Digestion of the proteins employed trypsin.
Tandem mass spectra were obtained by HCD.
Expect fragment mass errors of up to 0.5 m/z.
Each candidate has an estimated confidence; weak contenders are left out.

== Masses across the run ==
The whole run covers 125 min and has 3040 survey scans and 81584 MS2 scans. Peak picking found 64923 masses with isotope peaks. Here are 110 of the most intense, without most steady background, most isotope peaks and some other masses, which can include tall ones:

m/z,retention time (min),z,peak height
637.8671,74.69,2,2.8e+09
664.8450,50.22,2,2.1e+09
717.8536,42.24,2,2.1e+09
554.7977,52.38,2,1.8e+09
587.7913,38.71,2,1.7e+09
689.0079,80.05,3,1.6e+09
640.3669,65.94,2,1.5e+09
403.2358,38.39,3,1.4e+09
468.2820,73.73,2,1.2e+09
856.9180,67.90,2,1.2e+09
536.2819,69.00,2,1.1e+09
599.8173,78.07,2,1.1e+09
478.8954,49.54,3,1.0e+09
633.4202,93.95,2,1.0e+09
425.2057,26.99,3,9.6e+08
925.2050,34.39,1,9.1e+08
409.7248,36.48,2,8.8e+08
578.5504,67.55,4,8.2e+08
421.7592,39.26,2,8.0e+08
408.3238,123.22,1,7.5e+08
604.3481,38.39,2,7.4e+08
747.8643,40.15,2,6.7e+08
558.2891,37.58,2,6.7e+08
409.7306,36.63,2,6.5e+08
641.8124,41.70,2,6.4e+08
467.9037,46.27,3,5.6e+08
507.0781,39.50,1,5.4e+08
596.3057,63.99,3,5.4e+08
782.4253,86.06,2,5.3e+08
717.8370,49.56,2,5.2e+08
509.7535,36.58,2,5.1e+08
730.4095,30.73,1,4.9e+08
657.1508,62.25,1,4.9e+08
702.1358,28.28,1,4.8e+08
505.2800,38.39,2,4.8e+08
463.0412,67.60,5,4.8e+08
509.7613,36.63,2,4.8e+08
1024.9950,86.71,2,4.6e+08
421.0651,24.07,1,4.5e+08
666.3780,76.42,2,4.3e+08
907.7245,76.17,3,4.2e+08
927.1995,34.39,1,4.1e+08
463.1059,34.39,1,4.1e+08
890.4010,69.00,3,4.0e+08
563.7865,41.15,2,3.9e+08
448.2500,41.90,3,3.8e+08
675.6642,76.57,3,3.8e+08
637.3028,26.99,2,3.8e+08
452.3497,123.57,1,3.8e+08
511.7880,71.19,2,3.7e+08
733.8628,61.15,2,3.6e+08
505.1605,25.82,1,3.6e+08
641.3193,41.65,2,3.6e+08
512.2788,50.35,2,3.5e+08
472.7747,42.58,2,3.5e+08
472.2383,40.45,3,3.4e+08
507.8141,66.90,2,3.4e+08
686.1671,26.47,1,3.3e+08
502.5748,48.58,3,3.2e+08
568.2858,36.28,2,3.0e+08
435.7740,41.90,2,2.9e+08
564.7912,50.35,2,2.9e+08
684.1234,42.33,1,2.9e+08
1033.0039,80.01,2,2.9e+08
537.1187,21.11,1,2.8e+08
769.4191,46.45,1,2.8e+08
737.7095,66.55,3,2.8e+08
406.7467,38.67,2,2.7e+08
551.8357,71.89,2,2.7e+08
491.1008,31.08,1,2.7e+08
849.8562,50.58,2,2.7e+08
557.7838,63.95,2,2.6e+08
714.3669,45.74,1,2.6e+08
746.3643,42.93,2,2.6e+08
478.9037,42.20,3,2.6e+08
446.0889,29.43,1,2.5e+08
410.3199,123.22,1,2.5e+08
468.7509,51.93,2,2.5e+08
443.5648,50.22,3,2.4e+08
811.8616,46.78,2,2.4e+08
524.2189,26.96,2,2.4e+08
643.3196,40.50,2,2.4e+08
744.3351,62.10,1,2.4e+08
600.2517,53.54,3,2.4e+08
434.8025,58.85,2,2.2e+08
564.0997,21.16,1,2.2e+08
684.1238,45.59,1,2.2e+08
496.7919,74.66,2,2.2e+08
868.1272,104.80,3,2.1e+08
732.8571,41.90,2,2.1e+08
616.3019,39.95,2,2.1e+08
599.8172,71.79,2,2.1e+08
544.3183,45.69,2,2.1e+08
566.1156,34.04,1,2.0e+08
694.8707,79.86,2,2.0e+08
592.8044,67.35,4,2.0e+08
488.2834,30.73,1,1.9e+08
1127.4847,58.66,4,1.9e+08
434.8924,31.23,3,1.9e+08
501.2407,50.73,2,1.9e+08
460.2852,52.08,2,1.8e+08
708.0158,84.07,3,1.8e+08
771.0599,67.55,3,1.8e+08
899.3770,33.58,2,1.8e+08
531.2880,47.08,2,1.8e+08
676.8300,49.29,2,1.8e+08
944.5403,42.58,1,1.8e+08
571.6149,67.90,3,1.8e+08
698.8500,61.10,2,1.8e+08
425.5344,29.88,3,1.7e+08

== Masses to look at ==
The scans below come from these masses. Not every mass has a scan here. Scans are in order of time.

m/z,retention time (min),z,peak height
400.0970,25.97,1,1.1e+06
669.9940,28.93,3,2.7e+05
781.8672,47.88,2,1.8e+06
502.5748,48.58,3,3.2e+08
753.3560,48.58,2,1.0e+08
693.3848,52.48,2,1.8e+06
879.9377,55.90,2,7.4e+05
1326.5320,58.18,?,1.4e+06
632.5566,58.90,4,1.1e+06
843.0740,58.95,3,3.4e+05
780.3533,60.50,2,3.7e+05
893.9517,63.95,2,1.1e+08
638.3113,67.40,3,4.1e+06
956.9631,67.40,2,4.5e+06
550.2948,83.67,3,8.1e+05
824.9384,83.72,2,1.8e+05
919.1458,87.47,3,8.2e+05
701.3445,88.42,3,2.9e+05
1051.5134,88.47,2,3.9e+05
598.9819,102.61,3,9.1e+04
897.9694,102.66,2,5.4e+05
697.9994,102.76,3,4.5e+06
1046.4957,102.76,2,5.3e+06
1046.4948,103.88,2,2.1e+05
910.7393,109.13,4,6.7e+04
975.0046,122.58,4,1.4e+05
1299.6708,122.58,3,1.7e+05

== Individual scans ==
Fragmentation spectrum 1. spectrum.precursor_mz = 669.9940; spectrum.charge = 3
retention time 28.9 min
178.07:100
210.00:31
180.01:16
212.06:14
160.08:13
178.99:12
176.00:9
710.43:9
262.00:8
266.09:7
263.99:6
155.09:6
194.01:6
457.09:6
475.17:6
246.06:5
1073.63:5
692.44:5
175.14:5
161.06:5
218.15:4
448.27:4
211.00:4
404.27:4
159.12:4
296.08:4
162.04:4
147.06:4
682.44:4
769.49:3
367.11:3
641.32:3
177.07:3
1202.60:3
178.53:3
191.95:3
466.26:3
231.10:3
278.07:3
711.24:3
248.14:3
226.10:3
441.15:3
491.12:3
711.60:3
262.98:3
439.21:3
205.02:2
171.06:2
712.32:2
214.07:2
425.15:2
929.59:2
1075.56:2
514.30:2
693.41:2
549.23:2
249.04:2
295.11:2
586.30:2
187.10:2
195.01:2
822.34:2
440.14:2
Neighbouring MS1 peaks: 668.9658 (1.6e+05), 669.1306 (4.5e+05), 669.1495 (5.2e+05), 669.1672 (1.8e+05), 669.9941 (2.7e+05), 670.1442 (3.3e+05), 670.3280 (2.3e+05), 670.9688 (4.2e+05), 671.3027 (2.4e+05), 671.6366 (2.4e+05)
Explained peaks: y1 at 175.14, y3 at 425.15, y6 at 769.49, y7 at 929.59, y9 at 1073.63, b3^2+ at 180.01, b4 at 514.30, b6 at 710.43, b6-H2O at 692.44, a2 at 231.10, b6 M+1 at 711.24
Call: EEVRPVPQGSC[+57.0215]QSELHR
Certainty: high

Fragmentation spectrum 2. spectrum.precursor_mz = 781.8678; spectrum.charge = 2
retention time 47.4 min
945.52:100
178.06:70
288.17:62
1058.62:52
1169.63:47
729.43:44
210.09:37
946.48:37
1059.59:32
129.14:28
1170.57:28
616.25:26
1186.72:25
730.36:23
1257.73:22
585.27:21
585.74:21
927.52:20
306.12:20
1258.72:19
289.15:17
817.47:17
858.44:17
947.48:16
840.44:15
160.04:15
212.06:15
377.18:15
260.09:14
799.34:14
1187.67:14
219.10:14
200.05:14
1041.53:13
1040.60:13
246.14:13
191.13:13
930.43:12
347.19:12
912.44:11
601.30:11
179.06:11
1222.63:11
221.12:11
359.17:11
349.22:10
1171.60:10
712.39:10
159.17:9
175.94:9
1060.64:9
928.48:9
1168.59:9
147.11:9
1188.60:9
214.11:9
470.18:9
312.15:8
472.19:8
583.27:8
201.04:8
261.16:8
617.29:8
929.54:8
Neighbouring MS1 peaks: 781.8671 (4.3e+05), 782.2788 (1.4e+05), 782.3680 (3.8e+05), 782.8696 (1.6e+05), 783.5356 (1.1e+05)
Explained peaks: y1 at 147.11, y4 at 616.25, y5 at 729.43, y6 at 858.44, y7 at 945.52, y8 at 1058.62, y9 at 1186.72, y10 at 1257.73, b2 at 159.17, b3 at 306.12, b4 at 377.18, y1-H2O at 129.14, y5-NH3 at 712.39, y6-H2O at 840.44, y7-H2O at 927.52, y8-H2O at 1040.60, y8-NH3 at 1041.53, y9-H2O at 1168.59, y9-NH3 at 1169.63, b3-H2O at 288.17, b4-H2O at 359.17, b6-NH3 at 601.30, b8-NH3 at 817.47, a4 at 349.22, y4 M+1 at 617.29, y5 M+1 at 730.36, y7-H2O M+1 at 928.48, y7 M+1 at 946.48, y8 M+1 at 1059.59, y9-NH3 M+1 at 1170.57, y9 M+1 at 1187.67, y10 M+1 at 1258.72
Call: GTFAQLSELH[+57.0215]C[+57.0215]DK
Certainty: low
Runners-up: GTFAQLSELHC[+57.0215]D[+57.0215]K [very low]
Localization is not certain.

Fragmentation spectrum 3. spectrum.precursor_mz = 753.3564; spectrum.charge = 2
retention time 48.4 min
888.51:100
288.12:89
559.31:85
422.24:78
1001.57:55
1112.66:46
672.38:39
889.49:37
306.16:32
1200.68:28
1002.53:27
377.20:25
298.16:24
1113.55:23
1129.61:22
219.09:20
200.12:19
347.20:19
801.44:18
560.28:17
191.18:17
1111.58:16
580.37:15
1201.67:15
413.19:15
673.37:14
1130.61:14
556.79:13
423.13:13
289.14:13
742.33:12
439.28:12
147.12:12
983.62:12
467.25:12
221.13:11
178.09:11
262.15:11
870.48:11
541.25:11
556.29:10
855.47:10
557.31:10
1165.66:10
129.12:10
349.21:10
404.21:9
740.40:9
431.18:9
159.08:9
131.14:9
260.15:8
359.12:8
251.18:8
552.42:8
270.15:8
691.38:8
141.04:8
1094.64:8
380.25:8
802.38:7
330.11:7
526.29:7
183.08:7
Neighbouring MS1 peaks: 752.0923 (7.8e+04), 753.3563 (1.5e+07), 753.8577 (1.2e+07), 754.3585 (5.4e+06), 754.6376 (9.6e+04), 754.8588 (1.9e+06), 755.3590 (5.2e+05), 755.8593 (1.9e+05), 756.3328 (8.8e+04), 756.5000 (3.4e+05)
Explained peaks: y1 at 147.12, y2 at 262.15, y3 at 422.24, y4 at 559.31, y5 at 672.38, y6 at 801.44, y7 at 888.51, y8 at 1001.57, y9 at 1129.61, y10 at 1200.68, b2 at 159.08, b3 at 306.16, b4 at 377.20, y1-H2O at 129.12, y3-H2O at 404.21, y4-H2O at 541.25, y7-H2O at 870.48, y9-H2O at 1111.58, b2-H2O at 141.04, b3-H2O at 288.12, a2 at 131.14, a4 at 349.21, y3 M+1 at 423.13, y4 M+1 at 560.28, y5 M+1 at 673.37, y6 M+1 at 802.38, y7 M+1 at 889.49, y8 M+1 at 1002.53, y9 M+1 at 1130.61, y10 M+1 at 1201.67
Call: GTFAQLSELHC[+57.0215]DK
Certainty: very high

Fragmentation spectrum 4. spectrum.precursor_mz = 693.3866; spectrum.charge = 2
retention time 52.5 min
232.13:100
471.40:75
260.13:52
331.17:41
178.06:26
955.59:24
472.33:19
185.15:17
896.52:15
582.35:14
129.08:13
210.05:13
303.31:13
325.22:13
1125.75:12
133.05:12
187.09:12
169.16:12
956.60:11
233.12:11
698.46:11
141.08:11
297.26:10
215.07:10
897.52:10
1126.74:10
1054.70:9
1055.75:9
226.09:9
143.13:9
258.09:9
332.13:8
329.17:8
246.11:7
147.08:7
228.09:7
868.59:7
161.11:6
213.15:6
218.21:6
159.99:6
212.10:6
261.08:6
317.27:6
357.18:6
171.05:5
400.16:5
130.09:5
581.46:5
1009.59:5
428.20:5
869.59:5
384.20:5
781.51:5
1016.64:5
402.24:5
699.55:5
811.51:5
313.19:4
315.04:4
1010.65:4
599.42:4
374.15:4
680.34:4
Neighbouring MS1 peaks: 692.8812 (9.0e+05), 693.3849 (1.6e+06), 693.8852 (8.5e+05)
Explained peaks: y1 at 147.08, y2 at 246.11, y3 at 303.31, y4 at 374.15, y5 at 471.40, y6 at 599.42, y7 at 698.46, y8 at 811.51, y9 at 868.59, y10 at 955.59, y11 at 1054.70, y12 at 1125.75, b2 at 260.13, b3 at 331.17, y1-H2O at 129.08, y4-NH3 at 357.18, y6-H2O at 581.46, y6-NH3 at 582.35, b3-H2O at 313.19, b9-H2O at 896.52, a1 at 133.05, a2 at 232.13, a4 at 402.24, y5 M+1 at 472.33, y7 M+1 at 699.55, y9 M+1 at 869.59, y10 M+1 at 956.60, y12 M+1 at 1126.74
Call: C[+57.0215]VAVSGLVQPAGVK isolated at M+1
Certainty: very high

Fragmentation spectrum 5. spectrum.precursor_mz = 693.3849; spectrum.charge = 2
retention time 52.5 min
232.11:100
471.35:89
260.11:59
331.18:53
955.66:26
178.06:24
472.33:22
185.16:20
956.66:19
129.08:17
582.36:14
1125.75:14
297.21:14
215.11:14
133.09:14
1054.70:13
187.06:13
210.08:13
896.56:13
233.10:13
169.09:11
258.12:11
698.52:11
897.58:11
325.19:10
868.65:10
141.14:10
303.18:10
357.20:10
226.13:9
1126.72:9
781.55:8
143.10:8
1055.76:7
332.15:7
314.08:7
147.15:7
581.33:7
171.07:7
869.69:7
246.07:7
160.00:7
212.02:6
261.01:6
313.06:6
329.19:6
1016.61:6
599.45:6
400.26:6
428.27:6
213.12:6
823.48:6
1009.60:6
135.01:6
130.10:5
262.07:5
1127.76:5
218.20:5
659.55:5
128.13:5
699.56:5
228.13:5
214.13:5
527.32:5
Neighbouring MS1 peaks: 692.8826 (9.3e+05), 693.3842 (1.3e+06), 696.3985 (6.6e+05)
Explained peaks: y1 at 147.15, y5 at 471.35, y6 at 599.45, y7 at 698.52, y9 at 868.65, y10 at 955.66, y11 at 1054.70, y12 at 1125.75, b2 at 260.11, b3 at 331.18, y1-H2O at 129.08, y4-NH3 at 357.20, y6-H2O at 581.33, y6-NH3 at 582.36, b3-H2O at 313.06, b9-H2O at 896.56, a1 at 133.09, a2 at 232.11, a3 or y3 at 303.18, y5 M+1 at 472.33, y7 M+1 at 699.56, y9 M+1 at 869.69, y10 M+1 at 956.66, y11 M+1 at 1055.76, y12 M+1 at 1126.72
Call: C[+57.0215]VAVSGLVQPAGVK isolated at M+1
Certainty: very high

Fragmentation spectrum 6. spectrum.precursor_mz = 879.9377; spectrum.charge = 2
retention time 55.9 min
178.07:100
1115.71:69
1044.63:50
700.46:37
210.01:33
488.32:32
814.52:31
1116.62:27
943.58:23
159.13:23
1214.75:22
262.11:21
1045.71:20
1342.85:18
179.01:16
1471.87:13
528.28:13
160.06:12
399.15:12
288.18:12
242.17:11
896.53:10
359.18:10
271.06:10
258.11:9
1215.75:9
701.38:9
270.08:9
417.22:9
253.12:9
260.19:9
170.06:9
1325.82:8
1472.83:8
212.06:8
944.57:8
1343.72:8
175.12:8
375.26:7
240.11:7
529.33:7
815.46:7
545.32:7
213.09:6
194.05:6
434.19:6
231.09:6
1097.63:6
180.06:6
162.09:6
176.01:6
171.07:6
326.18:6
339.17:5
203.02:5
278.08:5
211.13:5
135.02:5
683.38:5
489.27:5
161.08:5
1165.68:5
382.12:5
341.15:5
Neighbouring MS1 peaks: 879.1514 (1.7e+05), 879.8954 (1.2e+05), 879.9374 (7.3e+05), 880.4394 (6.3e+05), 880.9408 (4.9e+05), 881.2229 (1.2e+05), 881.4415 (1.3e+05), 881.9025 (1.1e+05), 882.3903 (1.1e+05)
Explained peaks: y1 at 175.12, y2 at 262.11, y3 at 375.26, y4 at 488.32, y6 at 700.46, y7 at 814.52, y8 at 943.58, y9 at 1044.63, y10 at 1115.71, y11 at 1214.75, y12 at 1342.85, y13 at 1471.87, b2 at 288.18, b3 at 417.22, b4 at 545.32, y6-NH3 at 683.38, y10-H2O at 1097.63, y12-NH3 at 1325.82, b2-H2O at 270.08, b4-NH3 at 528.28, a2 at 260.19, b3-H2O or y7-H2O^2+ at 399.15, y4 M+1 at 489.27, y6 M+1 at 701.38, y7 M+1 at 815.46, y8 M+1 at 944.57, y9 M+1 at 1045.71, y10 M+1 at 1116.62, y11 M+1 at 1215.75, y12 M+1 at 1343.72, y13 M+1 at 1472.83
Call: WTEQVATENPDLISR
Certainty: very high

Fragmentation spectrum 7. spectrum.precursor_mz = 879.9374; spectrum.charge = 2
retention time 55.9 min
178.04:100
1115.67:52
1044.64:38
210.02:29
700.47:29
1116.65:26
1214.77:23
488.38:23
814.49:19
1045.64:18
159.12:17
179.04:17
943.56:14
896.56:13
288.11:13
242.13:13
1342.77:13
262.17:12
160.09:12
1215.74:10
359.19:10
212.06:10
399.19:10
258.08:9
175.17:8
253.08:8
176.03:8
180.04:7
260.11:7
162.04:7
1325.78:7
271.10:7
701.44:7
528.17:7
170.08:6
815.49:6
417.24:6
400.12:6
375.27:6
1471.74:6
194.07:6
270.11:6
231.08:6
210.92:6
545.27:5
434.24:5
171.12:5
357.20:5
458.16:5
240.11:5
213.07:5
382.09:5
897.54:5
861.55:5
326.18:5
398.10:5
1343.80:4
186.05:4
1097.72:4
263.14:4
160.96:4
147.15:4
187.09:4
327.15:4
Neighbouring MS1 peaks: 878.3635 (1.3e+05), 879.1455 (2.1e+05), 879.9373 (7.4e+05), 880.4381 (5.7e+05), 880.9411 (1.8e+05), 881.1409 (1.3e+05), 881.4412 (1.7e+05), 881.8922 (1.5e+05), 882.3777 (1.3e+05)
The same precursor as scan 6 and at about the same time. Shared peaks include scan 6's y6, y7, y8, y9, y10, y11, y12 and y13.
Explained peaks: y1 at 175.17, y2 at 262.17, y3 at 375.27, y4 at 488.38, y6 at 700.47, y7 at 814.49, y8 at 943.56, y9 at 1044.64, y10 at 1115.67, y11 at 1214.77, y12 at 1342.77, y13 at 1471.74, b2 at 288.11, b3 at 417.24, b4 at 545.27, y3-H2O at 357.20, y10-H2O at 1097.72, y12-NH3 at 1325.78, b2-H2O at 270.11, b3-H2O at 399.19, b4-NH3 at 528.17, a2 at 260.11, y6 M+1 at 701.44, y7 M+1 at 815.49, y9 M+1 at 1045.64, y10 M+1 at 1116.65, y11 M+1 at 1215.74, y12 M+1 at 1343.80
Call: WTEQVATENPDLISR
Certainty: very high

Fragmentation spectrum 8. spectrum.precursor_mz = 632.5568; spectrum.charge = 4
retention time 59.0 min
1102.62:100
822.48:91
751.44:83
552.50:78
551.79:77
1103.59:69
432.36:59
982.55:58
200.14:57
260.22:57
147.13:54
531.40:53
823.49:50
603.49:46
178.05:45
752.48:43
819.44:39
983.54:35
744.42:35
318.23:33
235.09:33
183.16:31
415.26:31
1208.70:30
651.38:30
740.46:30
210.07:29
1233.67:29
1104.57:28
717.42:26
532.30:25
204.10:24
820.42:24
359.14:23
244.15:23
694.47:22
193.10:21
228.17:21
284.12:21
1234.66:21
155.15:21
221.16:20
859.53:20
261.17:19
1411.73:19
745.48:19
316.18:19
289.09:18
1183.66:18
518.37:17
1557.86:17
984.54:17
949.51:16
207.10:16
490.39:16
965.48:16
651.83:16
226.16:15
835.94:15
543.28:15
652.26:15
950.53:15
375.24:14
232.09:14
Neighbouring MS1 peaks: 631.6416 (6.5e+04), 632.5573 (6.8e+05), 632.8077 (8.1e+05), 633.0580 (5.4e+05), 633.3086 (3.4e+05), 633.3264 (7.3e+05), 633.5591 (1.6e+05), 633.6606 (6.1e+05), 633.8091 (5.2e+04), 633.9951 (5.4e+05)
Explained peaks: y1 at 147.13, y2 at 261.17, y3 at 318.23, y4 at 432.36, y5 at 531.40, y6 at 694.47, y7 at 751.44, y8 at 822.48, y9 at 982.55, y20^3+ at 744.42, y22^3+ at 819.44, b2 at 200.14, b7 at 717.42, b7^2+ at 359.14, b12^2+ at 651.38, y2-NH3 at 244.15, b2-NH3 at 183.16, y9-NH3 or y17-H2O^2+ at 965.48, y7 M+1 at 752.48, y8 M+1 at 823.49, y9 M+1 at 983.54
Call: AKPGEPHLIDQDMLC[+57.0215]AGYVNGNK
Certainty: very high

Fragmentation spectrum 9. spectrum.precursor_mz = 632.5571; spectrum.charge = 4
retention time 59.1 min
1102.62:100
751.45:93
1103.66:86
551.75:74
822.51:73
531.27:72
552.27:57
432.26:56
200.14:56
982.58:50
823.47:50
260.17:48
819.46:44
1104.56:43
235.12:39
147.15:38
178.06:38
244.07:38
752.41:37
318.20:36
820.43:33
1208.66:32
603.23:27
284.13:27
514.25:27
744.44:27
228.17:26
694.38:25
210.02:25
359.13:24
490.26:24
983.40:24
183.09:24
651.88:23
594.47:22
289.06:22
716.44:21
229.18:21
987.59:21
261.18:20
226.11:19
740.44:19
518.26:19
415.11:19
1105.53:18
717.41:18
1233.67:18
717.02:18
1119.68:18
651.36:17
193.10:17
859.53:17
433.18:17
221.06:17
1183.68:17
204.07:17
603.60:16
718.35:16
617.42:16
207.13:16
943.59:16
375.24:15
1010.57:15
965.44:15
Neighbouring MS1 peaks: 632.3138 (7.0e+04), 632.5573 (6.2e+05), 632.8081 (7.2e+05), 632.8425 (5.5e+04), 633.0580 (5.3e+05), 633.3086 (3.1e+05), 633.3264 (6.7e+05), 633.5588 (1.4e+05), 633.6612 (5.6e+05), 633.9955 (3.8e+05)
Same precursor as scan 8 and at about the same time. Recurring here: that scan's y4, y5, y6, y7, y8, y9, y20^3+ and y22^3+.
Explained peaks: y1 at 147.15, y2 at 261.18, y3 at 318.20, y4 at 432.26, y5 at 531.27, y6 at 694.38, y7 at 751.45, y8 at 822.51, y9 at 982.58, y20^3+ at 744.44, y22^3+ at 819.46, b2 at 200.14, b7^2+ at 359.13, b9 at 943.59, b12^2+ at 651.36, b13^2+ at 717.02, y5-NH3 at 514.25, b2-NH3 at 183.09, y9-NH3 or y17-H2O^2+ at 965.44, y4 M+1 at 433.18, y7 M+1 at 752.41, y8 M+1 at 823.47, y9 M+1 at 983.40
Call: AKPGEPHLIDQDMLC[+57.0215]AGYVNGNK
Certainty: very high

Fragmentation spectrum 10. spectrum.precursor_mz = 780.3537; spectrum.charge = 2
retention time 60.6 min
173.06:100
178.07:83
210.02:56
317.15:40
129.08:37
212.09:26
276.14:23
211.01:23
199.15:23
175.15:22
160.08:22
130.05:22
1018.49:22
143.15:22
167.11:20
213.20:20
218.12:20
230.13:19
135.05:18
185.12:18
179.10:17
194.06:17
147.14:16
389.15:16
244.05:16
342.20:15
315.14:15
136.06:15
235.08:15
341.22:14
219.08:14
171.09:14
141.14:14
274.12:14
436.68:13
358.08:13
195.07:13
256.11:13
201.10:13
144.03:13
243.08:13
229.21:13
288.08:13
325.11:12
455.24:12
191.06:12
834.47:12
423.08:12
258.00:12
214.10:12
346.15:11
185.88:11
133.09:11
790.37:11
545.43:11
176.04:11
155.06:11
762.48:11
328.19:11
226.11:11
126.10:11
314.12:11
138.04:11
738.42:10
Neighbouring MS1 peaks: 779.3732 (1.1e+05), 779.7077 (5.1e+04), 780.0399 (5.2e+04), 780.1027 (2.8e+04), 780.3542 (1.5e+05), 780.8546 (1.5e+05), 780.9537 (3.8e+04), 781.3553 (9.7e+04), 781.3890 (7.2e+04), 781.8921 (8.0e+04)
Explained peaks: y2 at 173.06, y3 at 244.05, y5 at 358.08, b2 at 218.12, b3 at 317.15, b9 at 1018.49, y2-H2O at 155.06, y3-H2O at 226.11, a1 at 133.09
Call: C[+57.0215]GVLDDETQLAGGAGP
Certainty: high

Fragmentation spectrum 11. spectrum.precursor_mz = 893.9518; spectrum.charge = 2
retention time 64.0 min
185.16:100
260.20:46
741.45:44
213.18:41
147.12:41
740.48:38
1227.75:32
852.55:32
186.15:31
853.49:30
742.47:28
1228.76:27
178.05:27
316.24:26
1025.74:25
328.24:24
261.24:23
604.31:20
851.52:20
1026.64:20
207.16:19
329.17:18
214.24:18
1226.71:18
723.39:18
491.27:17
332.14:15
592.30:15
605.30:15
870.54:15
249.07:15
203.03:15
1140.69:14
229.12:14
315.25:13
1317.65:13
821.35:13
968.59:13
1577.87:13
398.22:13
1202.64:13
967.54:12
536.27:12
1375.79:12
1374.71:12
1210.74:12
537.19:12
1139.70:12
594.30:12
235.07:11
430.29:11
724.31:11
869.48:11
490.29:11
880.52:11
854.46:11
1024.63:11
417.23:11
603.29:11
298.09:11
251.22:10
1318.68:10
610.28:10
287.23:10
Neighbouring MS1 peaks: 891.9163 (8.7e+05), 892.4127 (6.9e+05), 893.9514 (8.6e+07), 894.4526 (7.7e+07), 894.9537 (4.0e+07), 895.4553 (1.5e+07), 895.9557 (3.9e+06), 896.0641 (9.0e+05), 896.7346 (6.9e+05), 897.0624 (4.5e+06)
Explained peaks: y1 at 147.12, y2 at 260.20, y4 at 490.29, y5 at 603.29, y6 at 740.48, y8 at 967.54, y9 at 1024.63, b2 at 213.18, b3 at 328.24, y6-NH3 at 723.39, y7-NH3 at 851.52, b4-NH3 at 398.22, a2 at 185.16
Call: VLDSFSNGVQHLDDLK
Certainty: moderate
Runners-up: VLNSFSDGVQHLDDLK [very low]
More than one sequence is compatible with the scan.

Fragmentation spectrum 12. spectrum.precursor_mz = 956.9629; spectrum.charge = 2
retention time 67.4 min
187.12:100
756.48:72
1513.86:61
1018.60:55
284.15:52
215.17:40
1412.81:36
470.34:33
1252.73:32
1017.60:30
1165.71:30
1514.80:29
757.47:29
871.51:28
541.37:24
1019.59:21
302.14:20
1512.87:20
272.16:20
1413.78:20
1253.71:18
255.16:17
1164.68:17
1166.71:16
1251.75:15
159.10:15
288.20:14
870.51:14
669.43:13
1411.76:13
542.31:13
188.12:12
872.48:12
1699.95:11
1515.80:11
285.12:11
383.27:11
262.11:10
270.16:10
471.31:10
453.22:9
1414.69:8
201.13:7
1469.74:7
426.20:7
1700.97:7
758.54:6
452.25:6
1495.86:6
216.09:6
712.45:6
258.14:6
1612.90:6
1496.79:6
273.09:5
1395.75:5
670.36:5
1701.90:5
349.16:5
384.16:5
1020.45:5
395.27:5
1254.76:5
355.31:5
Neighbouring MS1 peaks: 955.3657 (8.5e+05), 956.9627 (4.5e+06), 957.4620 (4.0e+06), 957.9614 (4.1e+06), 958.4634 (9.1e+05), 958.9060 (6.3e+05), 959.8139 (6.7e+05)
Explained peaks: y2 at 272.16, y4 at 470.34, y5 at 541.37, y6 at 669.43, y7 at 756.48, y8 at 870.51, y9 at 1017.60, y10 at 1164.68, y11 at 1251.75, y12 at 1411.76, y13 at 1512.87, b2 at 215.17, b3 at 302.14, y2-NH3 at 255.16, y3-H2O at 355.31, y4-H2O at 452.25, y4-NH3 at 453.22, y13-NH3 at 1495.86, b3-H2O at 284.15, b4-H2O at 383.27, a2 at 187.12, y4 M+1 at 471.31, y6 M+1 at 670.36, y7 M+1 at 757.47, y13-NH3 M+1 at 1496.79
Call: TISVTC[+57.0215]SFFNSQAPTPR
Certainty: very high

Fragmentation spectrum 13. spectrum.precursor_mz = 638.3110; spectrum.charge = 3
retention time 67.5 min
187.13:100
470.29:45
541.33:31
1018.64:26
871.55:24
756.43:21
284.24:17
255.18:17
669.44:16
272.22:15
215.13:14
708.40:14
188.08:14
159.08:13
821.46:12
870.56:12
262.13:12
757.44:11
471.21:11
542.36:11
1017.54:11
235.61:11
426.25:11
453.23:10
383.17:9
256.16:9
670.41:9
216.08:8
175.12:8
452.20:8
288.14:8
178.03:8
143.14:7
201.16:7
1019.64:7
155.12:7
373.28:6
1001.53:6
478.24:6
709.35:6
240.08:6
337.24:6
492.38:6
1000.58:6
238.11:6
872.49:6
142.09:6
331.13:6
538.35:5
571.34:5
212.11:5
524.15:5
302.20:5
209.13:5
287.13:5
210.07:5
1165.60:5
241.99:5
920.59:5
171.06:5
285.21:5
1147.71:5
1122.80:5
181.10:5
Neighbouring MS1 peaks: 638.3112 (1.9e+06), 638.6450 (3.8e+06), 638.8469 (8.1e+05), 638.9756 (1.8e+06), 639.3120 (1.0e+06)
Same neutral mass as scan 12, in a different charge state and at about the same time. The peaks in common include scan 12's b3, y2, y4, y5, y6, y7, y8 and y9.
Explained peaks: y1 at 175.12, y2 at 272.22, y3 at 373.28, y4 at 470.29, y4^2+ at 235.61, y5 at 541.33, y6 at 669.44, y7 at 756.43, y8 at 870.56, y9 at 1017.54, b2 at 215.13, b3 at 302.20, b15^2+ at 821.46, y2-NH3 at 255.18, y4-H2O at 452.20, y4-NH3 at 453.23, b3-H2O at 284.24, b4-H2O at 383.17, a2 at 187.13, y4 M+1 at 471.21, y5 M+1 at 542.36, y6 M+1 at 670.41, y7 M+1 at 757.44
Call: TISVTC[+57.0215]SFFNSQAPTPR
Certainty: very high

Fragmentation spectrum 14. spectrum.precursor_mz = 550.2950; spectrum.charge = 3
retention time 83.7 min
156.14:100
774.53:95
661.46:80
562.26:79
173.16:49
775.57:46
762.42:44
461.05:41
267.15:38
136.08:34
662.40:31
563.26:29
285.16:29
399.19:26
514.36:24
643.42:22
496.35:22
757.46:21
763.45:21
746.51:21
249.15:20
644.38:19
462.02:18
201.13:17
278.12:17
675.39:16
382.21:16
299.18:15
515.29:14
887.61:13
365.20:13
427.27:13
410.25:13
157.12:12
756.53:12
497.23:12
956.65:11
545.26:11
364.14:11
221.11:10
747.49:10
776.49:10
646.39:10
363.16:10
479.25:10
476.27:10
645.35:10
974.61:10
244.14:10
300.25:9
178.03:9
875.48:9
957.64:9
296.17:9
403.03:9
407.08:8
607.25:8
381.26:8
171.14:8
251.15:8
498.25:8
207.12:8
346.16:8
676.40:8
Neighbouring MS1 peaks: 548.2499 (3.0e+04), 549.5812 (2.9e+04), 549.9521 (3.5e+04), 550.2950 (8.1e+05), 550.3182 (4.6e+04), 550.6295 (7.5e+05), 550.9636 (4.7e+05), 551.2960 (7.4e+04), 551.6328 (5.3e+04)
Explained peaks: y1 at 156.14, y2 at 285.16, y3 at 399.19, y4 at 562.26, y5 at 675.39, y6 at 762.42, y7 at 875.48, b3 at 299.18, b4 at 427.27, b5 at 514.36, b6 at 661.46, b7 at 774.53, b8 at 887.61, b9 at 974.61, y2-H2O at 267.15, y3-H2O at 381.26, y4-NH3 at 545.26, b4-NH3 at 410.25, b5-H2O at 496.35, b6-H2O at 643.42, b7-H2O at 756.53, b9-H2O at 956.65, Imm-Y at 136.08, y4 M+1 at 563.26, b6 M+1 at 662.40, y6 M+1 at 763.45, b7 M+1 at 775.57
Call: KGIQSFLLSIYNEH
Certainty: very high

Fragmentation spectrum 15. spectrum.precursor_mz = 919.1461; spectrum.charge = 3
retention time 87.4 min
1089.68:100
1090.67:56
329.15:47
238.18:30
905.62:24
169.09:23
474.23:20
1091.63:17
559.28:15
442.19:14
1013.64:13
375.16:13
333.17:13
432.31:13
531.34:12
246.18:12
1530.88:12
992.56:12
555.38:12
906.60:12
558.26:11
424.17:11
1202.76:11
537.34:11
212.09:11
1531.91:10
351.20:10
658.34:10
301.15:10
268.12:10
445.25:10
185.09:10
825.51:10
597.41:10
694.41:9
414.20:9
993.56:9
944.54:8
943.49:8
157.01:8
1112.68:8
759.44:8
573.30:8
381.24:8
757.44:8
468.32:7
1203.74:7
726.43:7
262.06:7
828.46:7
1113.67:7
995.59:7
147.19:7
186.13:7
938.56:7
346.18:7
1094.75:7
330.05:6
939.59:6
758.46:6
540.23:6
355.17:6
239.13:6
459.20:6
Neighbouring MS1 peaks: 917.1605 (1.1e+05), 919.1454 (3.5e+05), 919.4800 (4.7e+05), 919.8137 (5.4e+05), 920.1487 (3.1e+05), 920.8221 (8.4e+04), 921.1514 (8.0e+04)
Explained peaks: y1 at 147.19, y3 at 333.17, y4 at 432.31, y5 at 531.34, y6 at 694.41, y8 at 905.62, y9 at 992.56, y10 at 1089.68, y11 at 1202.76, y14 at 1530.88, b6 at 555.38, b10 at 1013.64, b11 at 1112.68, b6-H2O at 537.34, b10-H2O at 995.59, b11-H2O at 1094.75, y8 M+1 at 906.60, y9 M+1 at 993.56, y10 M+1 at 1090.67, b11 M+1 at 1113.67, y11 M+1 at 1203.74, y14 M+1 at 1531.91
Call: LSSPAVITDEVIPAC[+57.0215]LPSPNYVVADK
Certainty: very high

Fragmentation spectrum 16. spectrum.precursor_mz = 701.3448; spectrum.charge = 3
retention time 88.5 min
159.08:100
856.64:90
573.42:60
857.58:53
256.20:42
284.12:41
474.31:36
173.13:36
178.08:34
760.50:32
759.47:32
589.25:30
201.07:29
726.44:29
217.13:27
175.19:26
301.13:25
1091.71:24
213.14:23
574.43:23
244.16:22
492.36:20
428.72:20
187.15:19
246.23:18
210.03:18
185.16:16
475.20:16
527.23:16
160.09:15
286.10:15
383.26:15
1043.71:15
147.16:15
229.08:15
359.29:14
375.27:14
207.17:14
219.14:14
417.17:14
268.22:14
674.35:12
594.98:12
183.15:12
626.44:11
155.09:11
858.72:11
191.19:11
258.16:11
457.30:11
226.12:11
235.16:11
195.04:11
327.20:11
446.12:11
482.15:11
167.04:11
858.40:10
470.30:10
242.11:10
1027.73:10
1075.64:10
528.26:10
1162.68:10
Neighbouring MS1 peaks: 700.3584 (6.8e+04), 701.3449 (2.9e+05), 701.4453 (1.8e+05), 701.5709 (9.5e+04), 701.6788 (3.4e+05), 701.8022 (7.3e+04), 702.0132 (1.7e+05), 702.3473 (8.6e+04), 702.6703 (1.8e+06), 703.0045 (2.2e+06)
Explained peaks: y1 at 175.19, y3 at 375.27, y4 at 474.31, y5 at 573.42, y6 at 759.47, y7 at 856.64, b2 at 213.14, b4 at 327.20, a2 at 185.16, y4-NH3 or b10-H2O^2+ at 457.30, Imm-W at 159.08, y5 M+1 at 574.43, y7 M+1 at 857.58
Call: IVGGEDSSDAEWPWVVSIR
Certainty: high

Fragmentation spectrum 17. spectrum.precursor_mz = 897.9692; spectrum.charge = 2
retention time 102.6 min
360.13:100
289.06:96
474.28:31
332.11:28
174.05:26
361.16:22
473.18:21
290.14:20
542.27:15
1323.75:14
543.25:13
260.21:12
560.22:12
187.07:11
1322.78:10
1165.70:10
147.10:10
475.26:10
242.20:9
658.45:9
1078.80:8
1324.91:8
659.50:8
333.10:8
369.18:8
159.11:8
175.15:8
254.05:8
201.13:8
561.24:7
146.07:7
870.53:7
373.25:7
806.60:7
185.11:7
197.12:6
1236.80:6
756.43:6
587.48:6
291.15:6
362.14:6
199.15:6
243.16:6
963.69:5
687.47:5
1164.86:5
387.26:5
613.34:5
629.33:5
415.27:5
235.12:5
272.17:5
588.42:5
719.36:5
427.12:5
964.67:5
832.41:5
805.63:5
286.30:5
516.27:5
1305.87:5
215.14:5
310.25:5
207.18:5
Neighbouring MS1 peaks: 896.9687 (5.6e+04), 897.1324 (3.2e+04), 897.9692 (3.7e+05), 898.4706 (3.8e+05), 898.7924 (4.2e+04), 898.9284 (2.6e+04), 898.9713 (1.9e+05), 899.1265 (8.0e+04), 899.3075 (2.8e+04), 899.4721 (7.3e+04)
Explained peaks: y1 at 147.10, y2 at 260.21, y3 at 373.25, y4 at 474.28, y5 at 587.48, y6 at 658.45, y7 at 805.63, y9 at 963.69, y13 at 1322.78, b1 at 174.05, b2 at 289.06, b3 at 360.13, b4 at 473.18, b5 at 560.22, b8 at 832.41, y2-H2O at 242.20, b5-H2O at 542.27, b6-H2O at 613.34, a1 at 146.07, a3 at 332.11, b3 M+1 at 361.16, y4 M+1 at 475.26
Call: [+42.0106]-MDALSASNGTFALTLLK
Certainty: very high

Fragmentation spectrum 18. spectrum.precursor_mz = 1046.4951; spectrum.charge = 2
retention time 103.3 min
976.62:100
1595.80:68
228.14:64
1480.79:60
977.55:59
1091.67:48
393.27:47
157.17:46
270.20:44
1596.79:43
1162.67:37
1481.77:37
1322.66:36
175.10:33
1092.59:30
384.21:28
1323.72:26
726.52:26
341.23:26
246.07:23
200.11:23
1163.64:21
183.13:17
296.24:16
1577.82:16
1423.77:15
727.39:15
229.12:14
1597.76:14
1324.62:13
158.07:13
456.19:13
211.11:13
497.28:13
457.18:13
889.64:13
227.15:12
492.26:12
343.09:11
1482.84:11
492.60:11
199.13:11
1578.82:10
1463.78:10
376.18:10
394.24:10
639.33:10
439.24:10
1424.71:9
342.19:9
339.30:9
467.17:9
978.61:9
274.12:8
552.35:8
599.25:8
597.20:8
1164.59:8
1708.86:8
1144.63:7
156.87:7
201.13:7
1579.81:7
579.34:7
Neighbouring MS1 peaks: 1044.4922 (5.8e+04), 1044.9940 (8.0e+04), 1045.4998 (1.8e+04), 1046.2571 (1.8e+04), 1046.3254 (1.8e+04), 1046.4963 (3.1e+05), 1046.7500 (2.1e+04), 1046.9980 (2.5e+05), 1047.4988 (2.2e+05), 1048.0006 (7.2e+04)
Explained peaks: y1 at 175.10, y2 at 246.07, y3 at 393.27, y4 at 492.26, y5 at 639.33, y6 at 726.52, y7 at 889.64, y8 at 976.62, y9 at 1091.67, y10 at 1162.67, y11 at 1322.66, y12 at 1423.77, y13 at 1480.79, y14 at 1595.80, y15 at 1708.86, b1 at 157.17, b2 at 270.20, b3 at 384.21, b4 at 497.28, y2-H2O at 228.14, y3-NH3 at 376.18, y10-H2O at 1144.63, y13-NH3 at 1463.78, y14-H2O at 1577.82, y3 M+1 at 394.24, y6 M+1 at 727.39, y8 M+1 at 977.55, y9 M+1 at 1092.59, y10 M+1 at 1163.64, y11 M+1 at 1323.72, y12 M+1 at 1424.71, y13 M+1 at 1481.77, y14-H2O M+1 at 1578.82, y14 M+1 at 1596.79
Call: [+43.0058]-LLNLDGTC[+57.0215]ADSYSFVFAR
Certainty: high

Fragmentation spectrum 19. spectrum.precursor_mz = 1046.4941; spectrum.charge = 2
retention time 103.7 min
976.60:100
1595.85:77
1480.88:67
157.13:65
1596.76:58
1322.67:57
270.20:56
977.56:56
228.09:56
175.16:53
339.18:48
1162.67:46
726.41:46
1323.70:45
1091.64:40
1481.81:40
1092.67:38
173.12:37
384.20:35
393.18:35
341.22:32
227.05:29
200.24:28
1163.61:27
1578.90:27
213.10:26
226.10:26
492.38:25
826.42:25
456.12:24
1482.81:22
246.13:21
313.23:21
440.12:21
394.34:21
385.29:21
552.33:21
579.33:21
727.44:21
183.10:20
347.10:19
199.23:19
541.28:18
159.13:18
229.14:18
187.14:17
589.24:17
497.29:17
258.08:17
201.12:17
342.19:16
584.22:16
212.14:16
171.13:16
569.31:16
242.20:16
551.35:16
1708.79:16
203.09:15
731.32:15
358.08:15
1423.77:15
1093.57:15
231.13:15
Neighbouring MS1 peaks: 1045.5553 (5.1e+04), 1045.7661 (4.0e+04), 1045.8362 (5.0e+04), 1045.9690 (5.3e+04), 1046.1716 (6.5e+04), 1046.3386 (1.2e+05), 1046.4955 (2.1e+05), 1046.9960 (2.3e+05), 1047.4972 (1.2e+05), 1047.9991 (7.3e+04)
The same precursor as scan 18 and at about the same time. The peaks in common include that scan's y8, y9, y10, y11, y12, y13, y14 and y15.
Explained peaks: y1 at 175.16, y2 at 246.13, y3 at 393.18, y4 at 492.38, y6 at 726.41, y8 at 976.60, y9 at 1091.64, y10 at 1162.67, y11 at 1322.67, y12 at 1423.77, y13 at 1480.88, y14 at 1595.85, y15 at 1708.79, b1 at 157.13, b2 at 270.20, b3 at 384.20, b4 at 497.29, y2-H2O at 228.09, a2 at 242.20, y6 M+1 at 727.44, y8 M+1 at 977.56, y10 M+1 at 1163.61, y11 M+1 at 1323.70, y13 M+1 at 1481.81, y14 M+1 at 1596.76
Call: [+43.0058]-LLNLDGTC[+57.0215]ADSYSFVFAR
Certainty: high

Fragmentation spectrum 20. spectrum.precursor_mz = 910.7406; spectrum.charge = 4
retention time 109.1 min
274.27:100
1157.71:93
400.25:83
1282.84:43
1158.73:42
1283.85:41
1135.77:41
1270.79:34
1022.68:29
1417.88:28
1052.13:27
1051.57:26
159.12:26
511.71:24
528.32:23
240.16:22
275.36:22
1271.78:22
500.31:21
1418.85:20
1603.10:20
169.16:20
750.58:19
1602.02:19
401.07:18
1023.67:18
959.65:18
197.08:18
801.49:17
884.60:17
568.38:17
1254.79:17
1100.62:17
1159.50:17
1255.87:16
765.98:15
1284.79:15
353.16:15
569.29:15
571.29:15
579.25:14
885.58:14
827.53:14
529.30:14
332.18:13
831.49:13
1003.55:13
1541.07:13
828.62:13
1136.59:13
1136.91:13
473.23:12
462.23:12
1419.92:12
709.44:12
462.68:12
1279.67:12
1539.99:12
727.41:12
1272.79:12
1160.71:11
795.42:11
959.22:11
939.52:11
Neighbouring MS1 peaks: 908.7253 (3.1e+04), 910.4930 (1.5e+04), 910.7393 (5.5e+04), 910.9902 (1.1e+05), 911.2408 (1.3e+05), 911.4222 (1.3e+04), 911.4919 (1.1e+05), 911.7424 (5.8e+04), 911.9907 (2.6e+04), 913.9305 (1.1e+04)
Explained peaks: y4 at 400.25, y5 at 528.32, y7 at 827.53, y8 at 884.60, y10 at 1100.62, y11 at 1157.71, y12 at 1270.79, y13 at 1417.88, y13^2+ at 709.44, y14^2+ at 765.98, y15 at 1602.02, y15^2+ at 801.49, y17^2+ at 959.22, b12 at 1279.67, b14 at 1539.99, b3-H2O at 240.16, Imm-W at 159.12, y4 M+1 at 401.07, y11 M+1 at 1158.73, y12 M+1 at 1271.78, y13 M+1 at 1418.85, b14 M+1 at 1541.07, y15 M+1 at 1603.10
Call: GSLPVVNLRDEVLFPSWEALFLGSEGWLKPGAR
Certainty: high

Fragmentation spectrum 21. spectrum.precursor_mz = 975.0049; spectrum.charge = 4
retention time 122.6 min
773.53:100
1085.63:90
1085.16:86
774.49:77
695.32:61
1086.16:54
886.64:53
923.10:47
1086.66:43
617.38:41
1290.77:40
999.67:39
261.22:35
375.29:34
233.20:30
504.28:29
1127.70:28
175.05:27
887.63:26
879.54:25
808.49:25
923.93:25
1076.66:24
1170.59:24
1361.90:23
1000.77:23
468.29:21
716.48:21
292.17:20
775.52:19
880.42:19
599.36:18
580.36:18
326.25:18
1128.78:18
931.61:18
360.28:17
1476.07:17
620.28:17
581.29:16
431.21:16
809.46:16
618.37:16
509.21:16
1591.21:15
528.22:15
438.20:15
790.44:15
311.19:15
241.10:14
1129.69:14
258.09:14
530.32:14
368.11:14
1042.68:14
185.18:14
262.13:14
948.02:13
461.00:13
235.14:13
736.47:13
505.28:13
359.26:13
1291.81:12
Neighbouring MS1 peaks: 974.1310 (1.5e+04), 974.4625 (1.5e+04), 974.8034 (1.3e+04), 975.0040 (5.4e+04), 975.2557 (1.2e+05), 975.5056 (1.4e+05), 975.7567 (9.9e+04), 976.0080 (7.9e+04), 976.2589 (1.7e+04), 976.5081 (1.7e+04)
Explained peaks: y1 at 175.05, y3 at 375.29, y4 at 504.28, y5 at 617.38, y6 at 716.48, y7 at 773.53, y8 at 886.64, y9 at 999.67, y10 at 1127.70, y11 at 1290.77, y12 at 1361.90, y20^2+ at 1085.16, b2 at 261.22, b3 at 360.28, b7 at 736.47, b30^2+ at 1591.21, y5-H2O at 599.36, b5-H2O at 530.32, a2 at 233.20, y4 M+1 at 505.28, y5 M+1 at 618.37, y8 M+1 at 887.63, y9 M+1 at 1000.77, y10 M+1 at 1128.78, y11 M+1 at 1291.81
Call: FLVSTSTSPLQEFYGAPPDQAADLAYQLLGVLESLR
Certainty: high

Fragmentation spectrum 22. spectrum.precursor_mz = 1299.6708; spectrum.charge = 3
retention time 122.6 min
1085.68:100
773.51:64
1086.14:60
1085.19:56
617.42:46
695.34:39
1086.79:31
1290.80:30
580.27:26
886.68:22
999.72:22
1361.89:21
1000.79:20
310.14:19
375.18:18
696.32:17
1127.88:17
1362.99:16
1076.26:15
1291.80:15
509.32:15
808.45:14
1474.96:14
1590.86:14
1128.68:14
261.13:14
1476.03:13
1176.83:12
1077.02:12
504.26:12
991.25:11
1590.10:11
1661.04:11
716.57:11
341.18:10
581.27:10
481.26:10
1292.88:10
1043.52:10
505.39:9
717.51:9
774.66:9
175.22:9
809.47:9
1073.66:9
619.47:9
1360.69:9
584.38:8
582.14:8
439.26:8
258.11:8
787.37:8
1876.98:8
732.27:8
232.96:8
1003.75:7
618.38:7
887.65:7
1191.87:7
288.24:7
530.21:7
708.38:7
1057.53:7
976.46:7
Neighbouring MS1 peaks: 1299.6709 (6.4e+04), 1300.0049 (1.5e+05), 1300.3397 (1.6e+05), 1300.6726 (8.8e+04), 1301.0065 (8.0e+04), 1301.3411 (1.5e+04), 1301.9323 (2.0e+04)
Same neutral mass as scan 21, in a different charge state and at about the same time. Recurring here: that scan's y5, y6, y7, y8, y9, y10, y12 and y20^2+.
Explained peaks: y1 at 175.22, y2 at 288.24, y3 at 375.18, y4 at 504.26, y5 at 617.42, y6 at 716.57, y7 at 773.51, y8 at 886.68, y9 at 999.72, y10 at 1127.88, y12 at 1361.89, y13 at 1474.96, y14 at 1590.10, y15 at 1661.04, y20^2+ at 1085.19, b2 at 261.13, y20-H2O^2+ at 1076.26, y11 or b12 at 1290.80, y5 M+1 at 618.38, y7 M+1 at 774.66, y8 M+1 at 887.65, y12 M+1 at 1362.99, y13 M+1 at 1476.03
Call: FLVSTSTSPLQEFYGAPPDQAADLAYQLLGVLESLR
Certainty: high

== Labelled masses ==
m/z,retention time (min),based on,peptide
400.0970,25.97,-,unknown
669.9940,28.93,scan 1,EEVRPVPQGSC[+57.0215]QSELHR
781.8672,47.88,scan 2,GTFAQLSELH[+57.0215]C[+57.0215]DK (uncertain)
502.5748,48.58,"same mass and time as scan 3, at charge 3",GTFAQLSELHC[+57.0215]DK
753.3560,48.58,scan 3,GTFAQLSELHC[+57.0215]DK
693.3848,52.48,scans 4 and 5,C[+57.0215]VAVSGLVQPAGVK isolated at M+1
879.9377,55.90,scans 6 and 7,WTEQVATENPDLISR
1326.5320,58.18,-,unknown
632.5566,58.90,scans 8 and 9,AKPGEPHLIDQDMLC[+57.0215]AGYVNGNK
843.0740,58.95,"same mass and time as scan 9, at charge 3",AKPGEPHLIDQDMLC[+57.0215]AGYVNGNK
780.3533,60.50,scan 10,C[+57.0215]GVLDDETQLAGGAGP
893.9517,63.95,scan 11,VLDSFSNGVQHLDDLK (uncertain)
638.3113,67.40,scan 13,TISVTC[+57.0215]SFFNSQAPTPR
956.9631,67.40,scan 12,TISVTC[+57.0215]SFFNSQAPTPR
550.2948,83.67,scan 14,KGIQSFLLSIYNEH
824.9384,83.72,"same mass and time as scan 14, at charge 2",KGIQSFLLSIYNEH
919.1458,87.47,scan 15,LSSPAVITDEVIPAC[+57.0215]LPSPNYVVADK
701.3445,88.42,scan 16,IVGGEDSSDAEWPWVVSIR
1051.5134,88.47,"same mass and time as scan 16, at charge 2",IVGGEDSSDAEWPWVVSIR
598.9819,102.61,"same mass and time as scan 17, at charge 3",[+42.0106]-MDALSASNGTFALTLLK
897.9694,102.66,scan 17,[+42.0106]-MDALSASNGTFALTLLK
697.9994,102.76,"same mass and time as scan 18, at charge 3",[+43.0058]-LLNLDGTC[+57.0215]ADSYSFVFAR
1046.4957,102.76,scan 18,[+43.0058]-LLNLDGTC[+57.0215]ADSYSFVFAR
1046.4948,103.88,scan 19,[+43.0058]-LLNLDGTC[+57.0215]ADSYSFVFAR
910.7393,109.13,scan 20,GSLPVVNLRDEVLFPSWEALFLGSEGWLKPGAR
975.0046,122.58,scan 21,FLVSTSTSPLQEFYGAPPDQAADLAYQLLGVLESLR
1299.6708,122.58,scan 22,FLVSTSTSPLQEFYGAPPDQAADLAYQLLGVLESLR